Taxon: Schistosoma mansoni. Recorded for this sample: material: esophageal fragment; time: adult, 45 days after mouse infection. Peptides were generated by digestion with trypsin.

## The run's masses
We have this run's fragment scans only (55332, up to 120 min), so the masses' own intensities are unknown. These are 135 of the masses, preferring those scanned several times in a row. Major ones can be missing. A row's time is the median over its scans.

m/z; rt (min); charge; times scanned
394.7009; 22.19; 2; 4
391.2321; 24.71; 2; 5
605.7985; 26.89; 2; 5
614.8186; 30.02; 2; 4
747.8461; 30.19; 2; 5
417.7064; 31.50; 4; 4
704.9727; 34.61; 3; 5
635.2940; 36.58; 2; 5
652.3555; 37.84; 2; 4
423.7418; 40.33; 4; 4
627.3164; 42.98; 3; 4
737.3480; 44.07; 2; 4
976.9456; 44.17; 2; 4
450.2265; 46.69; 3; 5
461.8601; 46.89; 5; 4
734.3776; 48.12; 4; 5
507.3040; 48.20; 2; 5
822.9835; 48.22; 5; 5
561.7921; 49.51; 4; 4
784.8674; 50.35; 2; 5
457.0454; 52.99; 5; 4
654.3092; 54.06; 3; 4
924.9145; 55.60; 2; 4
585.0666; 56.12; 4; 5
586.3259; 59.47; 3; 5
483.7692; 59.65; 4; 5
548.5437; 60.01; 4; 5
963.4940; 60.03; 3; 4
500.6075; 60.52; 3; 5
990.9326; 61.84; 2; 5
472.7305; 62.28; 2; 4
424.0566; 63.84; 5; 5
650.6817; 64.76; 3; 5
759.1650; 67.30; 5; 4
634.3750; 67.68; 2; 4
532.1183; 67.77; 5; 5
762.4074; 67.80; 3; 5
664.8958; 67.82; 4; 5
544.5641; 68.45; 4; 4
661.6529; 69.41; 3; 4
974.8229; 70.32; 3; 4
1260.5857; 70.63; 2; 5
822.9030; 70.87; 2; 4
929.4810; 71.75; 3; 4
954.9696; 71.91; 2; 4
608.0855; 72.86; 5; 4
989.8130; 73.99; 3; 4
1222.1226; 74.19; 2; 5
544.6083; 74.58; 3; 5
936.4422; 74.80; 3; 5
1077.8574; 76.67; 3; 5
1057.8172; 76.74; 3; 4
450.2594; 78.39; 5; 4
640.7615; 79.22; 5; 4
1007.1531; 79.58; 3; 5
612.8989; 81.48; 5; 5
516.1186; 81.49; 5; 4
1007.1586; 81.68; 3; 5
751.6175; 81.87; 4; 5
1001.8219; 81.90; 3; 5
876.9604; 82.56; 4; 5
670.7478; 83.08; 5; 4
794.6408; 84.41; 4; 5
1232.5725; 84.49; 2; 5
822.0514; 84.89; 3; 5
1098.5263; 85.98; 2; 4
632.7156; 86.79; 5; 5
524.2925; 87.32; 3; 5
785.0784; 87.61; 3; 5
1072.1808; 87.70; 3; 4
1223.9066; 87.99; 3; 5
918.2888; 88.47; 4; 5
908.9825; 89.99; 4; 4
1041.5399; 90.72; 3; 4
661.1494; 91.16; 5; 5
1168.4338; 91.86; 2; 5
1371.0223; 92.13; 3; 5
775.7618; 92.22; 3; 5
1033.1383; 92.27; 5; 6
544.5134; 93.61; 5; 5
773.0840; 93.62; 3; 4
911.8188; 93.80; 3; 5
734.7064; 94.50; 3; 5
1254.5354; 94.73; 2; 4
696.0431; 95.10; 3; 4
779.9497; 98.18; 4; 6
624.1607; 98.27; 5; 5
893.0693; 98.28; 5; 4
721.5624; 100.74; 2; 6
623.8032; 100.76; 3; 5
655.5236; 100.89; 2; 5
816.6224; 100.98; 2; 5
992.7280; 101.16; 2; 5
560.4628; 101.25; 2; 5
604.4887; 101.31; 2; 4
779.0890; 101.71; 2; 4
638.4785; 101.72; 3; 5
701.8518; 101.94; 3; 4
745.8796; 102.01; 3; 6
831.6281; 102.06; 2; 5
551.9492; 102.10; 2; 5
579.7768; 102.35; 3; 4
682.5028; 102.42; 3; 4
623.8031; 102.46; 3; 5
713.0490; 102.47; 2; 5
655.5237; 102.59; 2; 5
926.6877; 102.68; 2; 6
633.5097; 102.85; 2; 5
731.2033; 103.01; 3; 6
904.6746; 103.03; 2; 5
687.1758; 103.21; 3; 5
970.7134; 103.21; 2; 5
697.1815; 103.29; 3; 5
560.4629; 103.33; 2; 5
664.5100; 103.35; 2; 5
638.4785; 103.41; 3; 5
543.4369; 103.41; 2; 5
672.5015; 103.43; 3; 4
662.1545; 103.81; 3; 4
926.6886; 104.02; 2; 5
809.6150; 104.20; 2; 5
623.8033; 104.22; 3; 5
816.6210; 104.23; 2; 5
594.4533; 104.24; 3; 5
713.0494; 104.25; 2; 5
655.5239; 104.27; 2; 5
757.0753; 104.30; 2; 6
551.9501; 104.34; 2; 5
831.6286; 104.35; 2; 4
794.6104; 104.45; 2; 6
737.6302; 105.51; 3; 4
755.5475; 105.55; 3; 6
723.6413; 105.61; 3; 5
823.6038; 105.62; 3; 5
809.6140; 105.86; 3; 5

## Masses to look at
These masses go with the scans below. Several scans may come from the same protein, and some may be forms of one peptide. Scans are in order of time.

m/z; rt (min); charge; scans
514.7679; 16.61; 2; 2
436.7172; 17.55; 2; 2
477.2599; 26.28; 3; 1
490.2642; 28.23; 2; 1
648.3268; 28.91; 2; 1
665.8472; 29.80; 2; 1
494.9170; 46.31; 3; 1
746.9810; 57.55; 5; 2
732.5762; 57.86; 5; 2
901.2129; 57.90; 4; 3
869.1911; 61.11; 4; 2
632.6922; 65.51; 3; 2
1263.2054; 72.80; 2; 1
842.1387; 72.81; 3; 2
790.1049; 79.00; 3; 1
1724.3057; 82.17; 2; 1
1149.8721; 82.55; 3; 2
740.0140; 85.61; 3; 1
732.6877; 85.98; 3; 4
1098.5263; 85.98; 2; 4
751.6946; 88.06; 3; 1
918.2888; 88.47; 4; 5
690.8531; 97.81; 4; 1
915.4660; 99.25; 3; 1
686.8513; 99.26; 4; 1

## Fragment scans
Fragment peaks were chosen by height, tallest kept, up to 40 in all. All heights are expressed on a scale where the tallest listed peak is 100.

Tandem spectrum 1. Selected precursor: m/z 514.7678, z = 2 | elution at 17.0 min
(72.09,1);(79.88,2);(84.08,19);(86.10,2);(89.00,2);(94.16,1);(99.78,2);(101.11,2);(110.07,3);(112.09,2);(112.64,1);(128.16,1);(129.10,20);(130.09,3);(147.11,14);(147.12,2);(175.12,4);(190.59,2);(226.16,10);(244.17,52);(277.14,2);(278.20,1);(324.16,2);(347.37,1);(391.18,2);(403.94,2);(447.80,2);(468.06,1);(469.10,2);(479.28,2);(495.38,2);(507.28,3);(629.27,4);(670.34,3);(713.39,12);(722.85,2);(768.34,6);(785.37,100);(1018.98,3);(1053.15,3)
Candidates:
- RHNVYDPK: 0.95
From: Malate dehydrogenase (G4VBJ0)
Assigned peaks: imm K-NH3 at 84.08, imm K at 101.11, imm H at 110.07, imm R-NH3 at 112.09, y1-H2O at 129.10, y1-NH3 at 130.09, y1 at 147.11, y2-H2O at 226.16, y2 at 244.17, b2-NH3 at 277.14, b3-NH3 at 391.18, a4 at 479.28, b4 at 507.28, b5 at 670.34, b6-NH3 at 768.34, b6 at 785.37

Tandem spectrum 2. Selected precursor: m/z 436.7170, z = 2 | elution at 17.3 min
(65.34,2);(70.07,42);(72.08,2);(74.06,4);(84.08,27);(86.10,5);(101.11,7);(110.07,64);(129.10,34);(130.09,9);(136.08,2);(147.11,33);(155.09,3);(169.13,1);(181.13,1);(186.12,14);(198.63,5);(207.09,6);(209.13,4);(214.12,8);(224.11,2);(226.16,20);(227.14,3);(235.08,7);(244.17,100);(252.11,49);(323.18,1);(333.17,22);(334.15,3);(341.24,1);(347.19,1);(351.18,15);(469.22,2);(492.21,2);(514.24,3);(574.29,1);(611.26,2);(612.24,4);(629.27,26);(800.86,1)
Against scan 1, this peptide measures about 156.10 Da lighter. Shared peaks include scan 1's y1 and y2. Shifted by that mass: scan 1's b4 to 351.18 (b3 here), b5 to 514.24 (b4 here), b6 to 629.27 (b5 here).
Candidates:
- HNVYDPK: 0.99
From: Malate dehydrogenase (G4VBJ0)
Assigned peaks: imm P at 70.07, imm V at 72.08, imm K-NH3 at 84.08, imm K at 101.11, imm H at 110.07, y1-H2O at 129.10, y1-NH3 at 130.09, imm Y at 136.08, y1 at 147.11, int(NV-CO) at 186.12, int(NV) at 214.12, a2 at 224.11, y2-H2O at 226.16, y2-NH3 at 227.14, b2-NH3 at 235.08, y2 at 244.17, b2 at 252.11, a3 at 323.18, b3-H2O at 333.17, b3-NH3 at 334.15, b3 at 351.18, int(NVYD) at 492.21, b4 at 514.24, b5-H2O at 611.26, b5-NH3 at 612.24, b5 at 629.27

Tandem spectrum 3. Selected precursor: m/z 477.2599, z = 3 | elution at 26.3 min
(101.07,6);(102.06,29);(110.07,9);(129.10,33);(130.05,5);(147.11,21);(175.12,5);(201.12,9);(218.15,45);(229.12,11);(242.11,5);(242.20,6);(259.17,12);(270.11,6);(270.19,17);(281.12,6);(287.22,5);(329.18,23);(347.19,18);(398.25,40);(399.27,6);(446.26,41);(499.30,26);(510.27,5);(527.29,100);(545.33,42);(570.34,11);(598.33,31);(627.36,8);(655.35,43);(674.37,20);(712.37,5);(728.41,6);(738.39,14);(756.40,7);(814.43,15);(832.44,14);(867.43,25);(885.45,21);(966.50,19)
Candidates:
- RIQEAGTEVVEAK: 0.99
From: Malate dehydrogenase (G4VBJ0)
Assigned peaks: imm Q at 101.07, imm E at 102.06, y1-H2O at 129.10, y1 at 147.11, y2-NH3 at 201.12, y2 at 218.15, int(EV) at 229.12, a2 at 242.20, b2 at 270.19, y3-H2O at 329.18, y3 at 347.19, b3 at 398.25, y4 at 446.26, a4 at 499.30, b4-NH3 at 510.27, b4 at 527.29, y5 at 545.33, a5 at 570.34, b5 at 598.33, a6 at 627.36, b6 at 655.35, y6 at 674.37, a7 at 728.41, b7-H2O at 738.39, b7 at 756.40, y8-H2O at 814.43, y8 at 832.44, b8-H2O at 867.43, b8 at 885.45, b9-H2O at 966.50

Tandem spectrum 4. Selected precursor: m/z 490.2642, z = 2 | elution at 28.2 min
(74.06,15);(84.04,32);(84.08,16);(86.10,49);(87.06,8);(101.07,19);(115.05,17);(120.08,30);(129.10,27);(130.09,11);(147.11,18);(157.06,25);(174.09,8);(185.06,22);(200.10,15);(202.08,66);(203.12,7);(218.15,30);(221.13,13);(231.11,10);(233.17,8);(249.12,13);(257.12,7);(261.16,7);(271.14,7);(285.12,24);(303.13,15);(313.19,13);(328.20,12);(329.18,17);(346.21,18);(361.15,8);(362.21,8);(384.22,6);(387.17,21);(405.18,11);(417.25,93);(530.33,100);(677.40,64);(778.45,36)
Candidates:
- SNTFIAQAK: 0.99
From: Malate dehydrogenase (G4VBJ0)
Assigned peaks: imm T at 74.06, imm Q-NH3 at 84.04, imm K-NH3 at 84.08, imm L/I at 86.10, imm N at 87.06, imm Q at 101.07, imm F at 120.08, y1-H2O at 129.10, y1-NH3 at 130.09, y1 at 147.11, a2 at 174.09, b2-NH3 at 185.06, int(AQ) at 200.10, b2 at 202.08, y2 at 218.15, int(TF-CO) at 221.13, int(TF-H2O) at 231.11, int(FI-CO) at 233.17, int(TF) at 249.12, int(FI) at 261.16, int(AQA) at 271.14, b3-H2O at 285.12, b3 at 303.13, int(IAQ) at 313.19, y3-H2O at 328.20, y3-NH3 at 329.18, y3 at 346.21, int(TFI) at 362.21, int(IAQA) at 384.22, y4 at 417.25, y5 at 530.33, y6 at 677.40, y7 at 778.45

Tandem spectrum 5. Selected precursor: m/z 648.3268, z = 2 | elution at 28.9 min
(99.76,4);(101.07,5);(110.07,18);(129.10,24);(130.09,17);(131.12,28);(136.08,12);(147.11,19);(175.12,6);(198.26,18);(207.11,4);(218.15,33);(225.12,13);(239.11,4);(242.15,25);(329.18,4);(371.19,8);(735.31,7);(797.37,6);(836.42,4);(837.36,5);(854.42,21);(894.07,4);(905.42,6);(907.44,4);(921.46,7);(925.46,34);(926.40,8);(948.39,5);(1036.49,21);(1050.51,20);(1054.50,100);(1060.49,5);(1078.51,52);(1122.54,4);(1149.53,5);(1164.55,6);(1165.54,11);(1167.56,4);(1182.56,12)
Candidates:
- IQEAGTEVVEAK, carrying a sodium ion in place of a proton (+21.982 Da) at an undetermined site: 0.90
From: Malate dehydrogenase (G4VBJ0)
Assigned peaks: imm Q at 101.07, y1-H2O at 129.10, y1-NH3 at 130.09, y1 at 147.11, y2 at 218.15, b2-NH3 at 225.12, b2 at 242.15, b3 at 371.19, y8-H2O at 836.42, y8 at 854.42, y9 at 925.46, y10-H2O at 1036.49, a10 at 1050.51, y10 at 1054.50, b10-H2O at 1060.49, b10 at 1078.51, y11-H2O at 1164.55, y11-NH3 at 1165.54, y11 at 1182.56

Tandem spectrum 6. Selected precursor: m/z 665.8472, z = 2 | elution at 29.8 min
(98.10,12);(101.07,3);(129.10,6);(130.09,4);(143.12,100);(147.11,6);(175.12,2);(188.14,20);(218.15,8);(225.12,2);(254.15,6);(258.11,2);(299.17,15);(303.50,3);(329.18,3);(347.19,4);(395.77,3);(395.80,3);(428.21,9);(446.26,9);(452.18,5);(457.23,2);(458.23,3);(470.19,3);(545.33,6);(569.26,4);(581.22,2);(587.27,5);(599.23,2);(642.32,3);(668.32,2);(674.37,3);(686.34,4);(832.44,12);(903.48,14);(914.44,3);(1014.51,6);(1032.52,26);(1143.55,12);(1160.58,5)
Against scan 3, the neutral mass is about 99.08 Da lighter. The peaks in common include scan 3's y1, y2, y3, y4, y5, y6 and y8. Shifted by that mass: scan 3's b3 to 299.17 (b2 here), b4 to 428.21 (b3 here).
Candidates:
- (+57.02)-IQEAGTEVVEAK: 0.85
From: Malate dehydrogenase (G4VBJ0)
Assigned peaks: imm Q at 101.07, y1-H2O at 129.10, y1-NH3 at 130.09, a1 at 143.12, y1 at 147.11, y2 at 218.15, int(QE) at 258.11, b2 at 299.17, y3-H2O at 329.18, y3 at 347.19, b3 at 428.21, y4 at 446.26, int(EVVE) at 457.23, y5 at 545.33, y6 at 674.37, y8 at 832.44, y9 at 903.48, y10-H2O at 1014.51, y10 at 1032.52, y11-NH3 at 1143.55, y11 at 1160.58

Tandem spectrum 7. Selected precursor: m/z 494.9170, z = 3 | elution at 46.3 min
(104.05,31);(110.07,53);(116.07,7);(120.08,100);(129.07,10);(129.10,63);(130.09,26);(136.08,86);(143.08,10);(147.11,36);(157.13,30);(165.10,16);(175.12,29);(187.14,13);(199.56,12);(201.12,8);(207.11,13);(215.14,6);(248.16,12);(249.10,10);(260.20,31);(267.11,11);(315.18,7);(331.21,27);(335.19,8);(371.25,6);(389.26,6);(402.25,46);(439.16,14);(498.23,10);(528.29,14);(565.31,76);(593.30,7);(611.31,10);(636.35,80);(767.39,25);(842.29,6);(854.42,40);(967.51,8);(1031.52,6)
Candidates:
- AGAGSATLSMAYAGVR: 0.99
From: Malate dehydrogenase (G4VBJ0)
Assigned peaks: imm M at 104.05, b2 at 129.07, imm Y at 136.08, y1 at 175.12, int(TL-CO) at 187.14, int(LS) at 201.12, int(TL) at 215.14, y3 at 331.21, y4 at 402.25, b7-H2O at 498.23, y5 at 565.31, b8-H2O at 611.31, y6 at 636.35, y7 at 767.39, y8 at 854.42, y9 at 967.51

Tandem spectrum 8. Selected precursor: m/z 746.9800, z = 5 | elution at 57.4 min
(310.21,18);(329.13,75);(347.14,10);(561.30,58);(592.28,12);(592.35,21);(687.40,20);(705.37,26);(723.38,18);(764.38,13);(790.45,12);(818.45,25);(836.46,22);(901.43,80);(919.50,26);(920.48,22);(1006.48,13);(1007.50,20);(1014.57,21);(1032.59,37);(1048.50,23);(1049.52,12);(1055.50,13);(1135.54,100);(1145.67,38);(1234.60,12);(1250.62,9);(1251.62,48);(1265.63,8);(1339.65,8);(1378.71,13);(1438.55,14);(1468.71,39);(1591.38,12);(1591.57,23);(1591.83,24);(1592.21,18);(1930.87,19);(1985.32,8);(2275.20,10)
Candidates:
- VSC(+57.02)PVIGGHSGITILPVISQC(+57.02)SPHVSFPQDEREK: 0.90
From: Malate dehydrogenase (G4VBJ0)
Assigned peaks: int(PVI) at 310.21, b3-H2O at 329.13, b3 at 347.14, y4 at 561.30, y7 at 901.43, y8 at 1048.50, y9 at 1135.54, y10 at 1234.60, b13 at 1265.63, b14 at 1378.71, y12 at 1468.71, y16 at 1930.87

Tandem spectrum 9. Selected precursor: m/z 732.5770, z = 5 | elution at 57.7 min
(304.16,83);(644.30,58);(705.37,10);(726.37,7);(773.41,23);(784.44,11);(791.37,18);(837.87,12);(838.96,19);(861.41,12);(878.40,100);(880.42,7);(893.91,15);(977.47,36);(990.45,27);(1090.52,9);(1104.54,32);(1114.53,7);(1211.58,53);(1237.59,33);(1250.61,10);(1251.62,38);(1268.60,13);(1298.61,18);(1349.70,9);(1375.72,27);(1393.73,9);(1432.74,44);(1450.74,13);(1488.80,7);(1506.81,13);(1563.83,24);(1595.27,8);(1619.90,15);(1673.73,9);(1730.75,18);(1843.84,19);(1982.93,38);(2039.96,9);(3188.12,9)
Candidates:
- KVSC(+57.02)PVIGGH(+57.02)SGITILPVISQC(+57.02)SPHVSFPQDER: 0.35
From: Malate dehydrogenase (G4VBJ0), if the peptide is right
Assigned peaks: y2 at 304.16, y5 at 644.30, b15-H2O²⁺ at 773.41, b7 at 784.44, y6 at 791.37, b16²⁺ at 838.96, y7 at 878.40, y15²⁺ at 893.91, y8 at 977.47, y9 at 1114.53, y10 at 1211.58, y11 at 1298.61, b13 at 1349.70, b14-H2O at 1432.74, b14 at 1450.74, b15 at 1563.83, y14 at 1673.73, y17 at 1982.93

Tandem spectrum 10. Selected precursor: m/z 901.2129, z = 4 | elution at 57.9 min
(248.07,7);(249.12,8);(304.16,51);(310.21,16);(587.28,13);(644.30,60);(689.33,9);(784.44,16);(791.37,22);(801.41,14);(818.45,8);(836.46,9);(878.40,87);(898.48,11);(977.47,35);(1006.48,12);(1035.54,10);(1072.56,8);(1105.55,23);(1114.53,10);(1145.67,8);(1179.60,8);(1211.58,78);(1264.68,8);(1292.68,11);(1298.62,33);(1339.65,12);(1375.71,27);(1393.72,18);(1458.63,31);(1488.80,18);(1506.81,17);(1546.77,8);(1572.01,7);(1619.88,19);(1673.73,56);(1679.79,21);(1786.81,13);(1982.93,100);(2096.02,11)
Candidates:
- KVSC(+57.02)PVIGGHSGITILPVISQC(+57.02)SPHVSFPQDER: 0.99
From: Malate dehydrogenase (G4VBJ0)
Assigned peaks: y2 at 304.16, int(PVI) at 310.21, y5 at 644.30, b7 at 784.44, y6 at 791.37, y7 at 878.40, b9 at 898.48, y8 at 977.47, b10 at 1035.54, b11-NH3 at 1105.55, y9 at 1114.53, b12 at 1179.60, y10 at 1211.58, a13 at 1264.68, b13 at 1292.68, y11 at 1298.62, b14-H2O at 1375.71, b14 at 1393.72, y12 at 1458.63, b15-H2O at 1488.80, b15 at 1506.81, b16 at 1619.88, y14 at 1673.73, y15 at 1786.81, y17 at 1982.93, y18 at 2096.02

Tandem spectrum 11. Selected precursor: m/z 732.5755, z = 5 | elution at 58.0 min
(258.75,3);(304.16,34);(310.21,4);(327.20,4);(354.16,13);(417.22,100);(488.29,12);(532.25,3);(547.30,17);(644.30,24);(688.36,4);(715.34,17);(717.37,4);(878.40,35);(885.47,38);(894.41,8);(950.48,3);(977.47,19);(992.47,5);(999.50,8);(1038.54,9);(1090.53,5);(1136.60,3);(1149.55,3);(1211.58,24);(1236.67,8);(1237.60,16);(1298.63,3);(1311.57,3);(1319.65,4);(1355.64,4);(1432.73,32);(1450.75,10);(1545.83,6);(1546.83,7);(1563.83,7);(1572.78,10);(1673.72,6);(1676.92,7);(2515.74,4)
Candidates:
- (+57.02)-KVSC(+57.02)PVIGGHSGITILPVISQC(+57.02)SPHVSFPQDER: 0.30
From: Malate dehydrogenase (G4VBJ0), if the peptide is right
Assigned peaks: y2 at 304.16, int(PVI) at 310.21, int(VIGG) at 327.20, b4 at 532.25, y5 at 644.30, b14-NH3²⁺ at 717.37, y7 at 878.40, y8 at 977.47, y10 at 1211.58, y11 at 1298.63, b14-H2O at 1432.73, b14 at 1450.75, b15-H2O at 1545.83, b15-H2O+i at 1546.83, b15 at 1563.83, y14 at 1673.72, b16 at 1676.92

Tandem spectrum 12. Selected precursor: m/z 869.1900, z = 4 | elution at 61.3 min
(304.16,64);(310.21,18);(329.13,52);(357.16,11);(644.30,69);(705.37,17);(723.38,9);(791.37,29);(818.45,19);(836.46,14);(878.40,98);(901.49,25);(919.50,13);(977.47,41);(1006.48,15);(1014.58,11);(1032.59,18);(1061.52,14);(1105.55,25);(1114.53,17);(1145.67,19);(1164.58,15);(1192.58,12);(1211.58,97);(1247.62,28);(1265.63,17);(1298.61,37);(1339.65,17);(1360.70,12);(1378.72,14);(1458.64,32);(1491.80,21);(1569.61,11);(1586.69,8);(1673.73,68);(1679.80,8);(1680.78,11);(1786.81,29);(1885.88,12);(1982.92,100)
Relative to scan 10, this peptide measures about 128.09 Da lighter. Recurring here: that scan's y8, y9, y10, y11, y12, y14, y15 and y17. Shifted by that mass: scan 10's b13 to 1164.58 (b12 here), b14 to 1265.63 (b13 here), b15 to 1378.72 (b14 here), b16 to 1491.80 (b15 here).
Candidates:
- VSC(+57.02)PVIGGHSGITILPVISQC(+57.02)SPHVSFPQDER: 0.99
From: Malate dehydrogenase (G4VBJ0)
Assigned peaks: y2 at 304.16, int(PVI) at 310.21, b3-H2O at 329.13, int(C(+57.02)PV) at 357.16, y5 at 644.30, y6 at 791.37, y7 at 878.40, y8 at 977.47, y9 at 1114.53, b12 at 1164.58, y10 at 1211.58, b13-H2O at 1247.62, b13 at 1265.63, y11 at 1298.61, b14-H2O at 1360.70, b14 at 1378.72, y12 at 1458.64, b15 at 1491.80, y13 at 1586.69, y14 at 1673.73, y15 at 1786.81, y16 at 1885.88, y17 at 1982.92

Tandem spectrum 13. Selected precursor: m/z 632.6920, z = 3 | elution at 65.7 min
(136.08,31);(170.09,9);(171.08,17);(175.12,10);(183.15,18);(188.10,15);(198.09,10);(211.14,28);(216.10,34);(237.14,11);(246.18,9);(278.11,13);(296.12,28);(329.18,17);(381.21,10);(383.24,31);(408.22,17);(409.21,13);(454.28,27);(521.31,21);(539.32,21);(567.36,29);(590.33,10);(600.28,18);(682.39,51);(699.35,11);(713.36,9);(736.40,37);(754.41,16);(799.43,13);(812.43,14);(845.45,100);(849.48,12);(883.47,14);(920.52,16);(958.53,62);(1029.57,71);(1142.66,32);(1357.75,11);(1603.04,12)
Candidates:
- QSPLISQLALYDIAHVK: 0.99
From: Malate dehydrogenase (G4VBJ0)
Assigned peaks: imm Y at 136.08, int(PL-CO) at 183.15, a2 at 188.10, b2-H2O at 198.09, int(PL) at 211.14, b2 at 216.10, int(HV) at 237.14, y2 at 246.18, b3-NH3 at 296.12, int(ISQ) at 329.18, y3 at 383.24, b4-H2O at 408.22, b4-NH3 at 409.21, y4 at 454.28, b5-H2O at 521.31, b5 at 539.32, y5 at 567.36, y6 at 682.39, b7-H2O at 736.40, b7 at 754.41, y7 at 845.45, b8-H2O at 849.48, b9-H2O at 920.52, y8 at 958.53, y9 at 1029.57, y10 at 1142.66, y12 at 1357.75

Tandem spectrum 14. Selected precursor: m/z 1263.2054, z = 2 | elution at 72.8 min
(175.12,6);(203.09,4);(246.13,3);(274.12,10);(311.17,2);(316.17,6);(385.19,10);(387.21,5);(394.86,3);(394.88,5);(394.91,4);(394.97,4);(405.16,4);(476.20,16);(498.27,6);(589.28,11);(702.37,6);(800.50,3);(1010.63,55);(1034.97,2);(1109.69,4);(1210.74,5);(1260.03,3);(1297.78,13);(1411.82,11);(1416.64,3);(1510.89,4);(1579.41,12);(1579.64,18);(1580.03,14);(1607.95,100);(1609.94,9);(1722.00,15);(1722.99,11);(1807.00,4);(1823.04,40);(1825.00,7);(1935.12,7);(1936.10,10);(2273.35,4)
Candidates:
- AMIC(+57.02)IITNPVNSTVPIAAEILKR selected as M+1: 0.99
From: Malate dehydrogenase (G4VBJ0)
Assigned peaks: y1 at 175.12, b2 at 203.09, int(IC(+57.02)-CO) at 246.13, int(IC(+57.02)) at 274.12, int(NPV) at 311.17, b3 at 316.17, int(IC(+57.02)I) at 387.21, int(MIC(+57.02)) at 405.16, b4 at 476.20, b5 at 589.28, b6 at 702.37, y7 at 800.50, y9 at 1010.63, y10 at 1109.69, y11 at 1210.74, y12 at 1297.78, y13 at 1411.82, y14 at 1510.89, y15 at 1607.95, y16 at 1722.00, y17 at 1823.04, y18 at 1936.10

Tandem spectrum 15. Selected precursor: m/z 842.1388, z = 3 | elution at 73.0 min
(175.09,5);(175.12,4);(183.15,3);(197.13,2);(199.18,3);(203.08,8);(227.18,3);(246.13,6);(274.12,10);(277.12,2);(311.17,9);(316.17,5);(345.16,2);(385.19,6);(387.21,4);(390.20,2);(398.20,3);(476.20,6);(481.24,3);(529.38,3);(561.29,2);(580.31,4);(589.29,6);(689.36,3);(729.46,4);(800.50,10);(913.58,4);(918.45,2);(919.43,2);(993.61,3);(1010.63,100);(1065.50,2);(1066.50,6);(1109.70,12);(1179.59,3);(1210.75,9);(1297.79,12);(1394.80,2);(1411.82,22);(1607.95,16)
Candidates:
- AMIC(+57.02)IITNPVNSTVPIAAEILKR: 0.99
From: Malate dehydrogenase (G4VBJ0)
Assigned peaks: y1 at 175.12, int(PV) at 197.13, int(II-CO) at 199.18, b2 at 203.08, int(II) at 227.18, int(IC(+57.02)-CO) at 246.13, int(IC(+57.02)) at 274.12, int(NPV) at 311.17, b3 at 316.17, int(IC(+57.02)I) at 387.21, int(PVNS) at 398.20, b4 at 476.20, y4 at 529.38, a5 at 561.29, b5 at 589.29, y6 at 729.46, y7 at 800.50, y8 at 913.58, y9-NH3 at 993.61, y9 at 1010.63, y10 at 1109.70, y11 at 1210.75, y12 at 1297.79, y13-NH3 at 1394.80, y13 at 1411.82, y15 at 1607.95

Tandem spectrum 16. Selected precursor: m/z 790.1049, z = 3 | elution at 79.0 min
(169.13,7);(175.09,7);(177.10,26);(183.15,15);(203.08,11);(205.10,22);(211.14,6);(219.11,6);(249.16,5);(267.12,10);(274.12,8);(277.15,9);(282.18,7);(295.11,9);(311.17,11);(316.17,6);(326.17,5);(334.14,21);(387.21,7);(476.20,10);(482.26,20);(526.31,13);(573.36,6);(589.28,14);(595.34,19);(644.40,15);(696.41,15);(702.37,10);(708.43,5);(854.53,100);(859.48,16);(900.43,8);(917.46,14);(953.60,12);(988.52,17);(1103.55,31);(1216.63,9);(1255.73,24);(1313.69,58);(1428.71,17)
Relative to scan 15, the neutral mass is about 156.10 Da lighter. The peaks in common include scan 15's b2, b3, b4 and b5. Shifted by that mass: scan 15's y6 to 573.36 (y5 here), y7 to 644.40 (y6 here), y9 to 854.53 (y8 here), y10 to 953.60 (y9 here), y13 to 1255.73 (y12 here).
Candidates:
- AMIC(+57.02)IITNPVNSTVPIAAEILK: 0.99
From: Malate dehydrogenase (G4VBJ0)
Assigned peaks: a2 at 175.09, b2 at 203.08, int(PIA) at 282.18, int(NPV) at 311.17, b3 at 316.17, int(IC(+57.02)I) at 387.21, b4 at 476.20, int(PIAAE) at 482.26, y5 at 573.36, b5 at 589.28, int(PIAAEI) at 595.34, y6 at 644.40, b6 at 702.37, y8 at 854.53, b8-NH3 at 900.43, b8 at 917.46, y9 at 953.60, y12 at 1255.73
Another precursor seems to contribute: GFEVLYMVDPIDEYAVTHLR (3+), giving b2 at 205.10, b3 at 334.14, y4 at 526.31, y6 at 696.41, y7 at 859.48, y8 at 988.52, y9 at 1103.55, y10 at 1216.63, y11 at 1313.69, y12 at 1428.71

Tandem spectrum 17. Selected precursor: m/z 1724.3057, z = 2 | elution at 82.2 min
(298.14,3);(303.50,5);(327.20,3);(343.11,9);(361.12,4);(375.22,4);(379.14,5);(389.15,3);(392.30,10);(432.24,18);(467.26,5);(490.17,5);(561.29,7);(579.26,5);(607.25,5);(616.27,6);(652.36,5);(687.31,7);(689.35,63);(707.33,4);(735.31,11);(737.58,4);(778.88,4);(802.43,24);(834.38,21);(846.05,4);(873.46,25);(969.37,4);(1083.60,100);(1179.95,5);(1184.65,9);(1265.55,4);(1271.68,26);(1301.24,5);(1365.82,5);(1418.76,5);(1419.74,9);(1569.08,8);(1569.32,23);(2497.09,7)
Candidates:
- AGVVEC(+57.02)AFVESDVTEC(+57.02)EFFSTPLALGAEGVEK: 0.90
From: Malate dehydrogenase (G4VBJ0)
Assigned peaks: b4 at 327.20, int(EC(+57.02)A-H2O) at 343.11, int(EC(+57.02)A) at 361.12, y3 at 375.22, int(C(+57.02)AF) at 379.14, int(VEC(+57.02)) at 389.15, y4 at 432.24, y5 at 561.29, b6 at 616.27, b7 at 687.31, y7 at 689.35, y8 at 802.43, b8 at 834.38, y9 at 873.46, y11 at 1083.60, y12 at 1184.65, y13 at 1271.68, y14 at 1418.76

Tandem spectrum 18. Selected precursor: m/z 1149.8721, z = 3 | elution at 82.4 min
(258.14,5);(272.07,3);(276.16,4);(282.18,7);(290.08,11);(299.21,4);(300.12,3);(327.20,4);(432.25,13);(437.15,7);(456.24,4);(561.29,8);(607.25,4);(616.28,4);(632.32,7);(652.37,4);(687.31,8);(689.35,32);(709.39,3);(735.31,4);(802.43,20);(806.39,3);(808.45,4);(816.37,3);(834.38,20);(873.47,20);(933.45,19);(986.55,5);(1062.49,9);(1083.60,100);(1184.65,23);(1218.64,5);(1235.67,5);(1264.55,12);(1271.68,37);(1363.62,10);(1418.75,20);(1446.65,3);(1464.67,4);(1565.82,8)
The same neutral mass as scan 17, in a different charge state and at about the same time. Recurring here: that scan's y5, y7, y8, y9, y11, y12, y13 and y14.
Candidates:
- AGVVEC(+57.02)AFVESDVTEC(+57.02)EFFSTPLALGAEGVEK: 0.99
From: Malate dehydrogenase (G4VBJ0)
Assigned peaks: y2-H2O at 258.14, int(EC(+57.02)-H2O) at 272.07, y2 at 276.16, int(PLA) at 282.18, int(EC(+57.02)) at 290.08, a4 at 299.21, b4 at 327.20, y4 at 432.25, int(C(+57.02)EF) at 437.15, b5 at 456.24, y5 at 561.29, b6 at 616.28, y6 at 632.32, b7 at 687.31, y7 at 689.35, y8 at 802.43, a8 at 806.39, b8-H2O at 816.37, b8 at 834.38, y9 at 873.47, b9 at 933.45, y10 at 986.55, b10 at 1062.49, y11 at 1083.60, y12 at 1184.65, b12 at 1264.55, y13 at 1271.68, b13 at 1363.62, y14 at 1418.75, b14-H2O at 1446.65, b14 at 1464.67, y15 at 1565.82

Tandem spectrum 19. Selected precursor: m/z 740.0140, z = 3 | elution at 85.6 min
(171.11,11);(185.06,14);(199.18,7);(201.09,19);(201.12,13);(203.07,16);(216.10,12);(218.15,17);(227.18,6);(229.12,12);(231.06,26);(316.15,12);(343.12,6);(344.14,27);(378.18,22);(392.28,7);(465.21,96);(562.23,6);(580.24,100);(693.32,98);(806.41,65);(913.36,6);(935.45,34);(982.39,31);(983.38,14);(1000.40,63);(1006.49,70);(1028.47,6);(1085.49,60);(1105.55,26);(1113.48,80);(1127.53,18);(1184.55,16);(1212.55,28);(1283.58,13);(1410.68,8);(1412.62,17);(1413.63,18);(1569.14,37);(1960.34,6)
Candidates: no confident match

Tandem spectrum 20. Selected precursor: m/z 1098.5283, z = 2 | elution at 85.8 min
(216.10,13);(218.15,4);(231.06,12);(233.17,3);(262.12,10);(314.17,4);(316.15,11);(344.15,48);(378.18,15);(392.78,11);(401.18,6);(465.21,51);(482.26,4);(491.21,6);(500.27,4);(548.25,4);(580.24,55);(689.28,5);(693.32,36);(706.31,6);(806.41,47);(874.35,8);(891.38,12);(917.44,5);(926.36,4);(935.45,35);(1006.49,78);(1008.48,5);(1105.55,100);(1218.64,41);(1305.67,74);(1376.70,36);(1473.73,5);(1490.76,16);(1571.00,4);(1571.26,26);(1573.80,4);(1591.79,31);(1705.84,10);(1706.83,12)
Candidates:
- DDLFNTNASIVAELIDSC(+57.02)AK: 0.99
From: Malate dehydrogenase (G4VBJ0)
Assigned peaks: int(NT) at 216.10, y2 at 218.15, b2 at 231.06, int(FN) at 262.12, int(AEL) at 314.17, a3 at 316.15, b3 at 344.15, y3 at 378.18, int(NTNA) at 401.18, y4 at 465.21, b4 at 491.21, y5 at 580.24, b6-NH3 at 689.28, y6 at 693.32, b6 at 706.31, y7 at 806.41, b8-NH3 at 874.35, b8 at 891.38, y8-H2O at 917.44, y8 at 935.45, y9 at 1006.49, y10 at 1105.55, y11 at 1218.64, y12 at 1305.67, y13 at 1376.70, y14-NH3 at 1473.73, y14 at 1490.76, y15 at 1591.79, y16 at 1705.84, y16+i at 1706.83

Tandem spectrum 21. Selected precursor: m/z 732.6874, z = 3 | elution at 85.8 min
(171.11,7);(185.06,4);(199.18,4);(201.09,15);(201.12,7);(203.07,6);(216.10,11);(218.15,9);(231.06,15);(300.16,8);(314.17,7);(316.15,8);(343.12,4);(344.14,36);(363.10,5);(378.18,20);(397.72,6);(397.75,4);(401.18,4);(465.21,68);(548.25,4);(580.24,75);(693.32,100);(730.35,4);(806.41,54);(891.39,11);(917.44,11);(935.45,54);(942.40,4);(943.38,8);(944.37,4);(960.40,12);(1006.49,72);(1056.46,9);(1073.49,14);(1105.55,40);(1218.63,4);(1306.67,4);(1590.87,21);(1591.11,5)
The same neutral mass as scan 20, in a different charge state and at about the same time. Shared peaks include that scan's y4, y5, y6, y7, y8, y9, y10 and y11.
Candidates:
- DDLFNTNASIVAELIDSC(+57.02)AK: 0.99
From: Malate dehydrogenase (G4VBJ0)
Assigned peaks: int(VA) at 171.11, int(AE) at 201.09, y2-NH3 at 201.12, a2 at 203.07, int(NT) at 216.10, y2 at 218.15, b2 at 231.06, int(VAE) at 300.16, int(AEL) at 314.17, a3 at 316.15, b3 at 344.14, int(DSC(+57.02)) at 363.10, y3 at 378.18, int(NTNA) at 401.18, y4 at 465.21, y5 at 580.24, y6 at 693.32, y7 at 806.41, b8 at 891.39, y8-H2O at 917.44, y8 at 935.45, b9-H2O at 960.40, y9 at 1006.49, b10-H2O at 1073.49, y10 at 1105.55, y11 at 1218.63

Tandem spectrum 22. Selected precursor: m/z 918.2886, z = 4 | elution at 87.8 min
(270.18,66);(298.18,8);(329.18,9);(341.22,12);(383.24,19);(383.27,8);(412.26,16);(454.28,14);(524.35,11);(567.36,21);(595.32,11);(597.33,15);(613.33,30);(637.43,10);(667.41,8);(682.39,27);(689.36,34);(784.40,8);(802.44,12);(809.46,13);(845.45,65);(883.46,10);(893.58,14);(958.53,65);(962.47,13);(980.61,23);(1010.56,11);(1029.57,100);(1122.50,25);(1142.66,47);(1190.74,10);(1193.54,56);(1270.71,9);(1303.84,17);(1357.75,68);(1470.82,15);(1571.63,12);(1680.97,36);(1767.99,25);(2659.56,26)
Against scan 13, this peptide measures about 1774.07 Da heavier. Shared peaks include scan 13's y4, y5, y6, y7, y8, y9, y10 and y12.
Candidates:
- VAVLGASGGIGQPLSLLLKQSPLISQLALYDIAHVK: 0.90
From: Malate dehydrogenase (G4VBJ0)
Assigned peaks: b3 at 270.18, int(PLS) at 298.18, int(ISQ) at 329.18, int(AVLG) at 341.22, y3 at 383.24, b4 at 383.27, y4 at 454.28, int(PLSLL) at 524.35, y5 at 567.36, int(PLSLLL) at 637.43, y6 at 682.39, y7 at 845.45, y8 at 958.53, b12 at 1010.56, y9 at 1029.57, y10 at 1142.66, y11 at 1270.71, y12 at 1357.75, y13 at 1470.82, y15 at 1680.97, y16 at 1767.99

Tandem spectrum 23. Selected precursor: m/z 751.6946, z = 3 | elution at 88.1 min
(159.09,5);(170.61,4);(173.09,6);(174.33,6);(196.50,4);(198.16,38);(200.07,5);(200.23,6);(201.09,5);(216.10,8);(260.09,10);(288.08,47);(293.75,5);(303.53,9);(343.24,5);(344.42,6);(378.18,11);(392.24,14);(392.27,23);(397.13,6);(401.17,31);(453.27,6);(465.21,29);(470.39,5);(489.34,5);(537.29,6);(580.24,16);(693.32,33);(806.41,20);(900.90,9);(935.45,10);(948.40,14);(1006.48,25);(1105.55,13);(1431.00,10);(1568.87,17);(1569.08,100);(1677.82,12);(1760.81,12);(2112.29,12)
Compared with scan 20, the neutral mass is about 57.02 Da heavier. The peaks in common include scan 20's y3, y4, y5, y6, y7, y8, y9 and y10. Shifted by that mass: scan 20's b2 to 288.08, b3 to 401.17, b8 to 948.40.
Candidates:
- (+57.02)-DDLFNTNASIVAELIDSC(+57.02)AK: 0.75
From: Malate dehydrogenase (G4VBJ0), if the peptide is right
Assigned peaks: int(AE-CO) at 173.09, int(AE) at 201.09, int(NT) at 216.10, a2 at 260.09, b2 at 288.08, y3 at 378.18, b3 at 401.17, y4 at 465.21, y5 at 580.24, y6 at 693.32, y7 at 806.41, y8 at 935.45, b8 at 948.40, y9 at 1006.48, y10 at 1105.55

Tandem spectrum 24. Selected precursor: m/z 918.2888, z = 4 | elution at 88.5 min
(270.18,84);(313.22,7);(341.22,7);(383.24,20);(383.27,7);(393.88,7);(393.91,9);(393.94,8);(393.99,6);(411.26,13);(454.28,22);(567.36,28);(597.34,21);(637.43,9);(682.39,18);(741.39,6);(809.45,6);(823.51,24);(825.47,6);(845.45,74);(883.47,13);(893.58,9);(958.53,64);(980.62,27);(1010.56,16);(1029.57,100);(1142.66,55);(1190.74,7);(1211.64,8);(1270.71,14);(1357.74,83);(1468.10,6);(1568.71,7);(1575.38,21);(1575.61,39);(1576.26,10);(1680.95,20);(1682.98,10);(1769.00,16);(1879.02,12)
Same precursor as scan 22. Shared peaks include scan 22's y6, y7, y8, y9, y10, y11, y12 and y15.
Candidates:
- VAVLGASGGIGQPLSLLLKQSPLISQLALYDIAHVK: 0.90
From: Malate dehydrogenase (G4VBJ0)
Assigned peaks: b3 at 270.18, int(AVLG) at 341.22, y3 at 383.24, b4 at 383.27, int(PLSL) at 411.26, y4 at 454.28, y5 at 567.36, int(PLSLLL) at 637.43, y6 at 682.39, b10 at 825.47, y7 at 845.45, y8 at 958.53, b12 at 1010.56, y9 at 1029.57, y10 at 1142.66, y11 at 1270.71, y12 at 1357.74, y15 at 1680.95, y17-NH3 at 1879.02

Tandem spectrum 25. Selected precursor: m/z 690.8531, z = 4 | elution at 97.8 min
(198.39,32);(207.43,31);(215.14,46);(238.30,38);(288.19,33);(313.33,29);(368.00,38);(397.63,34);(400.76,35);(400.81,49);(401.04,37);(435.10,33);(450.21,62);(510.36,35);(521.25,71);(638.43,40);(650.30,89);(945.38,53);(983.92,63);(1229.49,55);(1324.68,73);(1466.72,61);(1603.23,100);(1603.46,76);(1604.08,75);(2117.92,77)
Candidates:
- AGAGSATLSM(+15.99)AYAGVRFAVSLLEAMSGR: 0.60
From: Malate dehydrogenase (G4VBJ0), if the peptide is right
Assigned peaks: y4 at 450.21, y5 at 521.25, y6 at 650.30

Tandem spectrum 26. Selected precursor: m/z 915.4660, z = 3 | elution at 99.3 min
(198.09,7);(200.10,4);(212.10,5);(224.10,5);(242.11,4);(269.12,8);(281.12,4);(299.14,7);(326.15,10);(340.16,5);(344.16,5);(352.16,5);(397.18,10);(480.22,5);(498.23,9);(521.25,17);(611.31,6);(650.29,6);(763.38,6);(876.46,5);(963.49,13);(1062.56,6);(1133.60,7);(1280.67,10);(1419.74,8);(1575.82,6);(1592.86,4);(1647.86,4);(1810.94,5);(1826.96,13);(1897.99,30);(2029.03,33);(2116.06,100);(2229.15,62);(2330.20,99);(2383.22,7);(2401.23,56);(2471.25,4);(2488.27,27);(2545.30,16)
Compared with scan 7, the neutral mass is about 1261.65 Da heavier. Moved by the same mass: scan 7's y3 to 1592.86 (y15 here), y5 to 1826.96 (y17 here), y6 to 1897.99 (y18 here), y7 to 2029.03 (y19 here), y8 to 2116.06 (y20 here).
Candidates:
- AGAGSATLSMAYAGVRFAVSLLEAMSGR: 0.99
From: Malate dehydrogenase (G4VBJ0)
Assigned peaks: b3 at 200.10, b5-H2O at 326.15, b5 at 344.16, b6-H2O at 397.18, b7-H2O at 498.23, y5 at 521.25, b8-H2O at 611.31, y6 at 650.29, y7 at 763.38, y8 at 876.46, y9 at 963.49, y10 at 1062.56, y11 at 1133.60, y12 at 1280.67, y13-NH3 at 1419.74, y15-NH3 at 1575.82, y15 at 1592.86, y17 at 1826.96, y18 at 1897.99, y19 at 2029.03, y20 at 2116.06, y21 at 2229.15, y22 at 2330.20, y23-H2O at 2383.22, y23 at 2401.23, y24-NH3 at 2471.25, y24 at 2488.27, y25 at 2545.30

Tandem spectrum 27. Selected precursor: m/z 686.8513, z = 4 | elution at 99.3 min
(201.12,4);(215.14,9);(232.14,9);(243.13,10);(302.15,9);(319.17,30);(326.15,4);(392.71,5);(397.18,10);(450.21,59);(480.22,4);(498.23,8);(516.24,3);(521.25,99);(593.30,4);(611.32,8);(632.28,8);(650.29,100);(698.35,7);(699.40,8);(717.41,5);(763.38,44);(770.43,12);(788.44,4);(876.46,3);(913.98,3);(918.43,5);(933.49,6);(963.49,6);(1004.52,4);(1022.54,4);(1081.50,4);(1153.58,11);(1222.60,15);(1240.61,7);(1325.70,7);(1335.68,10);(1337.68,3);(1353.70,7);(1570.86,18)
Same neutral mass as scan 26, in a different charge state and at about the same time. The peaks in common include that scan's y5, y6, y7, y8 and y9.
Candidates:
- AGAGSATLSMAYAGVRFAVSLLEAMSGR: 0.90
From: Malate dehydrogenase (G4VBJ0)
Assigned peaks: int(LS) at 201.12, int(TL) at 215.14, y2 at 232.14, int(LE) at 243.13, y3-NH3 at 302.15, y3 at 319.17, b5-H2O at 326.15, b6-H2O at 397.18, y4 at 450.21, b7-H2O at 498.23, b7 at 516.24, y5 at 521.25, b8-H2O at 611.32, y6-H2O at 632.28, y6 at 650.29, b9-H2O at 698.35, y7 at 763.38, y8 at 876.46, y17²⁺ at 913.98, b11 at 918.43, y9 at 963.49, b12 at 1081.50

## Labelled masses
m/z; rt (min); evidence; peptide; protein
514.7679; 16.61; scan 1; RHNVYDPK; Malate dehydrogenase (G4VBJ0)
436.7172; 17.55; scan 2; HNVYDPK; Malate dehydrogenase (G4VBJ0)
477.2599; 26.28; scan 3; RIQEAGTEVVEAK; Malate dehydrogenase (G4VBJ0)
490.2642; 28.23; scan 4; SNTFIAQAK; Malate dehydrogenase (G4VBJ0)
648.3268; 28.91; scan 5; IQEAGTEVVEAK with a sodium ion in place of a proton (+21.982 Da) (unlocalised); Malate dehydrogenase (G4VBJ0)
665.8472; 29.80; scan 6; (+57.02)-IQEAGTEVVEAK; Malate dehydrogenase (G4VBJ0)
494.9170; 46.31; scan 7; AGAGSATLSMAYAGVR; Malate dehydrogenase (G4VBJ0)
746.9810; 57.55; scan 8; VSC(+57.02)PVIGGHSGITILPVISQC(+57.02)SPHVSFPQDEREK; Malate dehydrogenase (G4VBJ0)
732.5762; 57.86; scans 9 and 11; KVSC(+57.02)PVIGGH(+57.02)SGITILPVISQC(+57.02)SPHVSFPQDER (only a guess); Malate dehydrogenase (G4VBJ0), if the peptide is right
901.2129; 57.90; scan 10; KVSC(+57.02)PVIGGHSGITILPVISQC(+57.02)SPHVSFPQDER; Malate dehydrogenase (G4VBJ0)
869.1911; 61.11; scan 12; VSC(+57.02)PVIGGHSGITILPVISQC(+57.02)SPHVSFPQDER; Malate dehydrogenase (G4VBJ0)
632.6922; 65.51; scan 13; QSPLISQLALYDIAHVK; Malate dehydrogenase (G4VBJ0)
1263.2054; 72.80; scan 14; AMIC(+57.02)IITNPVNSTVPIAAEILKR selected as M+1; Malate dehydrogenase (G4VBJ0)
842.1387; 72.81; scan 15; AMIC(+57.02)IITNPVNSTVPIAAEILKR; Malate dehydrogenase (G4VBJ0)
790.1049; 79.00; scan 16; AMIC(+57.02)IITNPVNSTVPIAAEILK; Malate dehydrogenase (G4VBJ0)
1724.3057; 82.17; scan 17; AGVVEC(+57.02)AFVESDVTEC(+57.02)EFFSTPLALGAEGVEK; Malate dehydrogenase (G4VBJ0)
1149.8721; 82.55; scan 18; AGVVEC(+57.02)AFVESDVTEC(+57.02)EFFSTPLALGAEGVEK; Malate dehydrogenase (G4VBJ0)
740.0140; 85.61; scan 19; unlabelled; -
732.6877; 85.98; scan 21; DDLFNTNASIVAELIDSC(+57.02)AK; Malate dehydrogenase (G4VBJ0)
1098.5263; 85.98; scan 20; DDLFNTNASIVAELIDSC(+57.02)AK; Malate dehydrogenase (G4VBJ0)
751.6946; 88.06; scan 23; (+57.02)-DDLFNTNASIVAELIDSC(+57.02)AK (uncertain); Malate dehydrogenase (G4VBJ0), if the peptide is right
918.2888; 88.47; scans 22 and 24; VAVLGASGGIGQPLSLLLKQSPLISQLALYDIAHVK; Malate dehydrogenase (G4VBJ0)
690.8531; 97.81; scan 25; AGAGSATLSM(+15.99)AYAGVRFAVSLLEAMSGR (uncertain); Malate dehydrogenase (G4VBJ0), if the peptide is right
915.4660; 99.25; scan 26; AGAGSATLSMAYAGVRFAVSLLEAMSGR; Malate dehydrogenase (G4VBJ0)
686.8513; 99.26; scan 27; AGAGSATLSMAYAGVRFAVSLLEAMSGR; Malate dehydrogenase (G4VBJ0)

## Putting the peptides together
- Scans 1, 2, 3, 4, 5, 6, 7, 8, 10, 12, 13, 14, 15, 16, 17, 18, 20, 21, 22, 24, 26 and 27: 16 peptides of Malate dehydrogenase (G4VBJ0). These scans cover residues 28-63, 112-131, 136-165, 178-186, 192-226 and 230-302 of its 341 residues. Scans 9, 11, 23 and 25 may belong here too.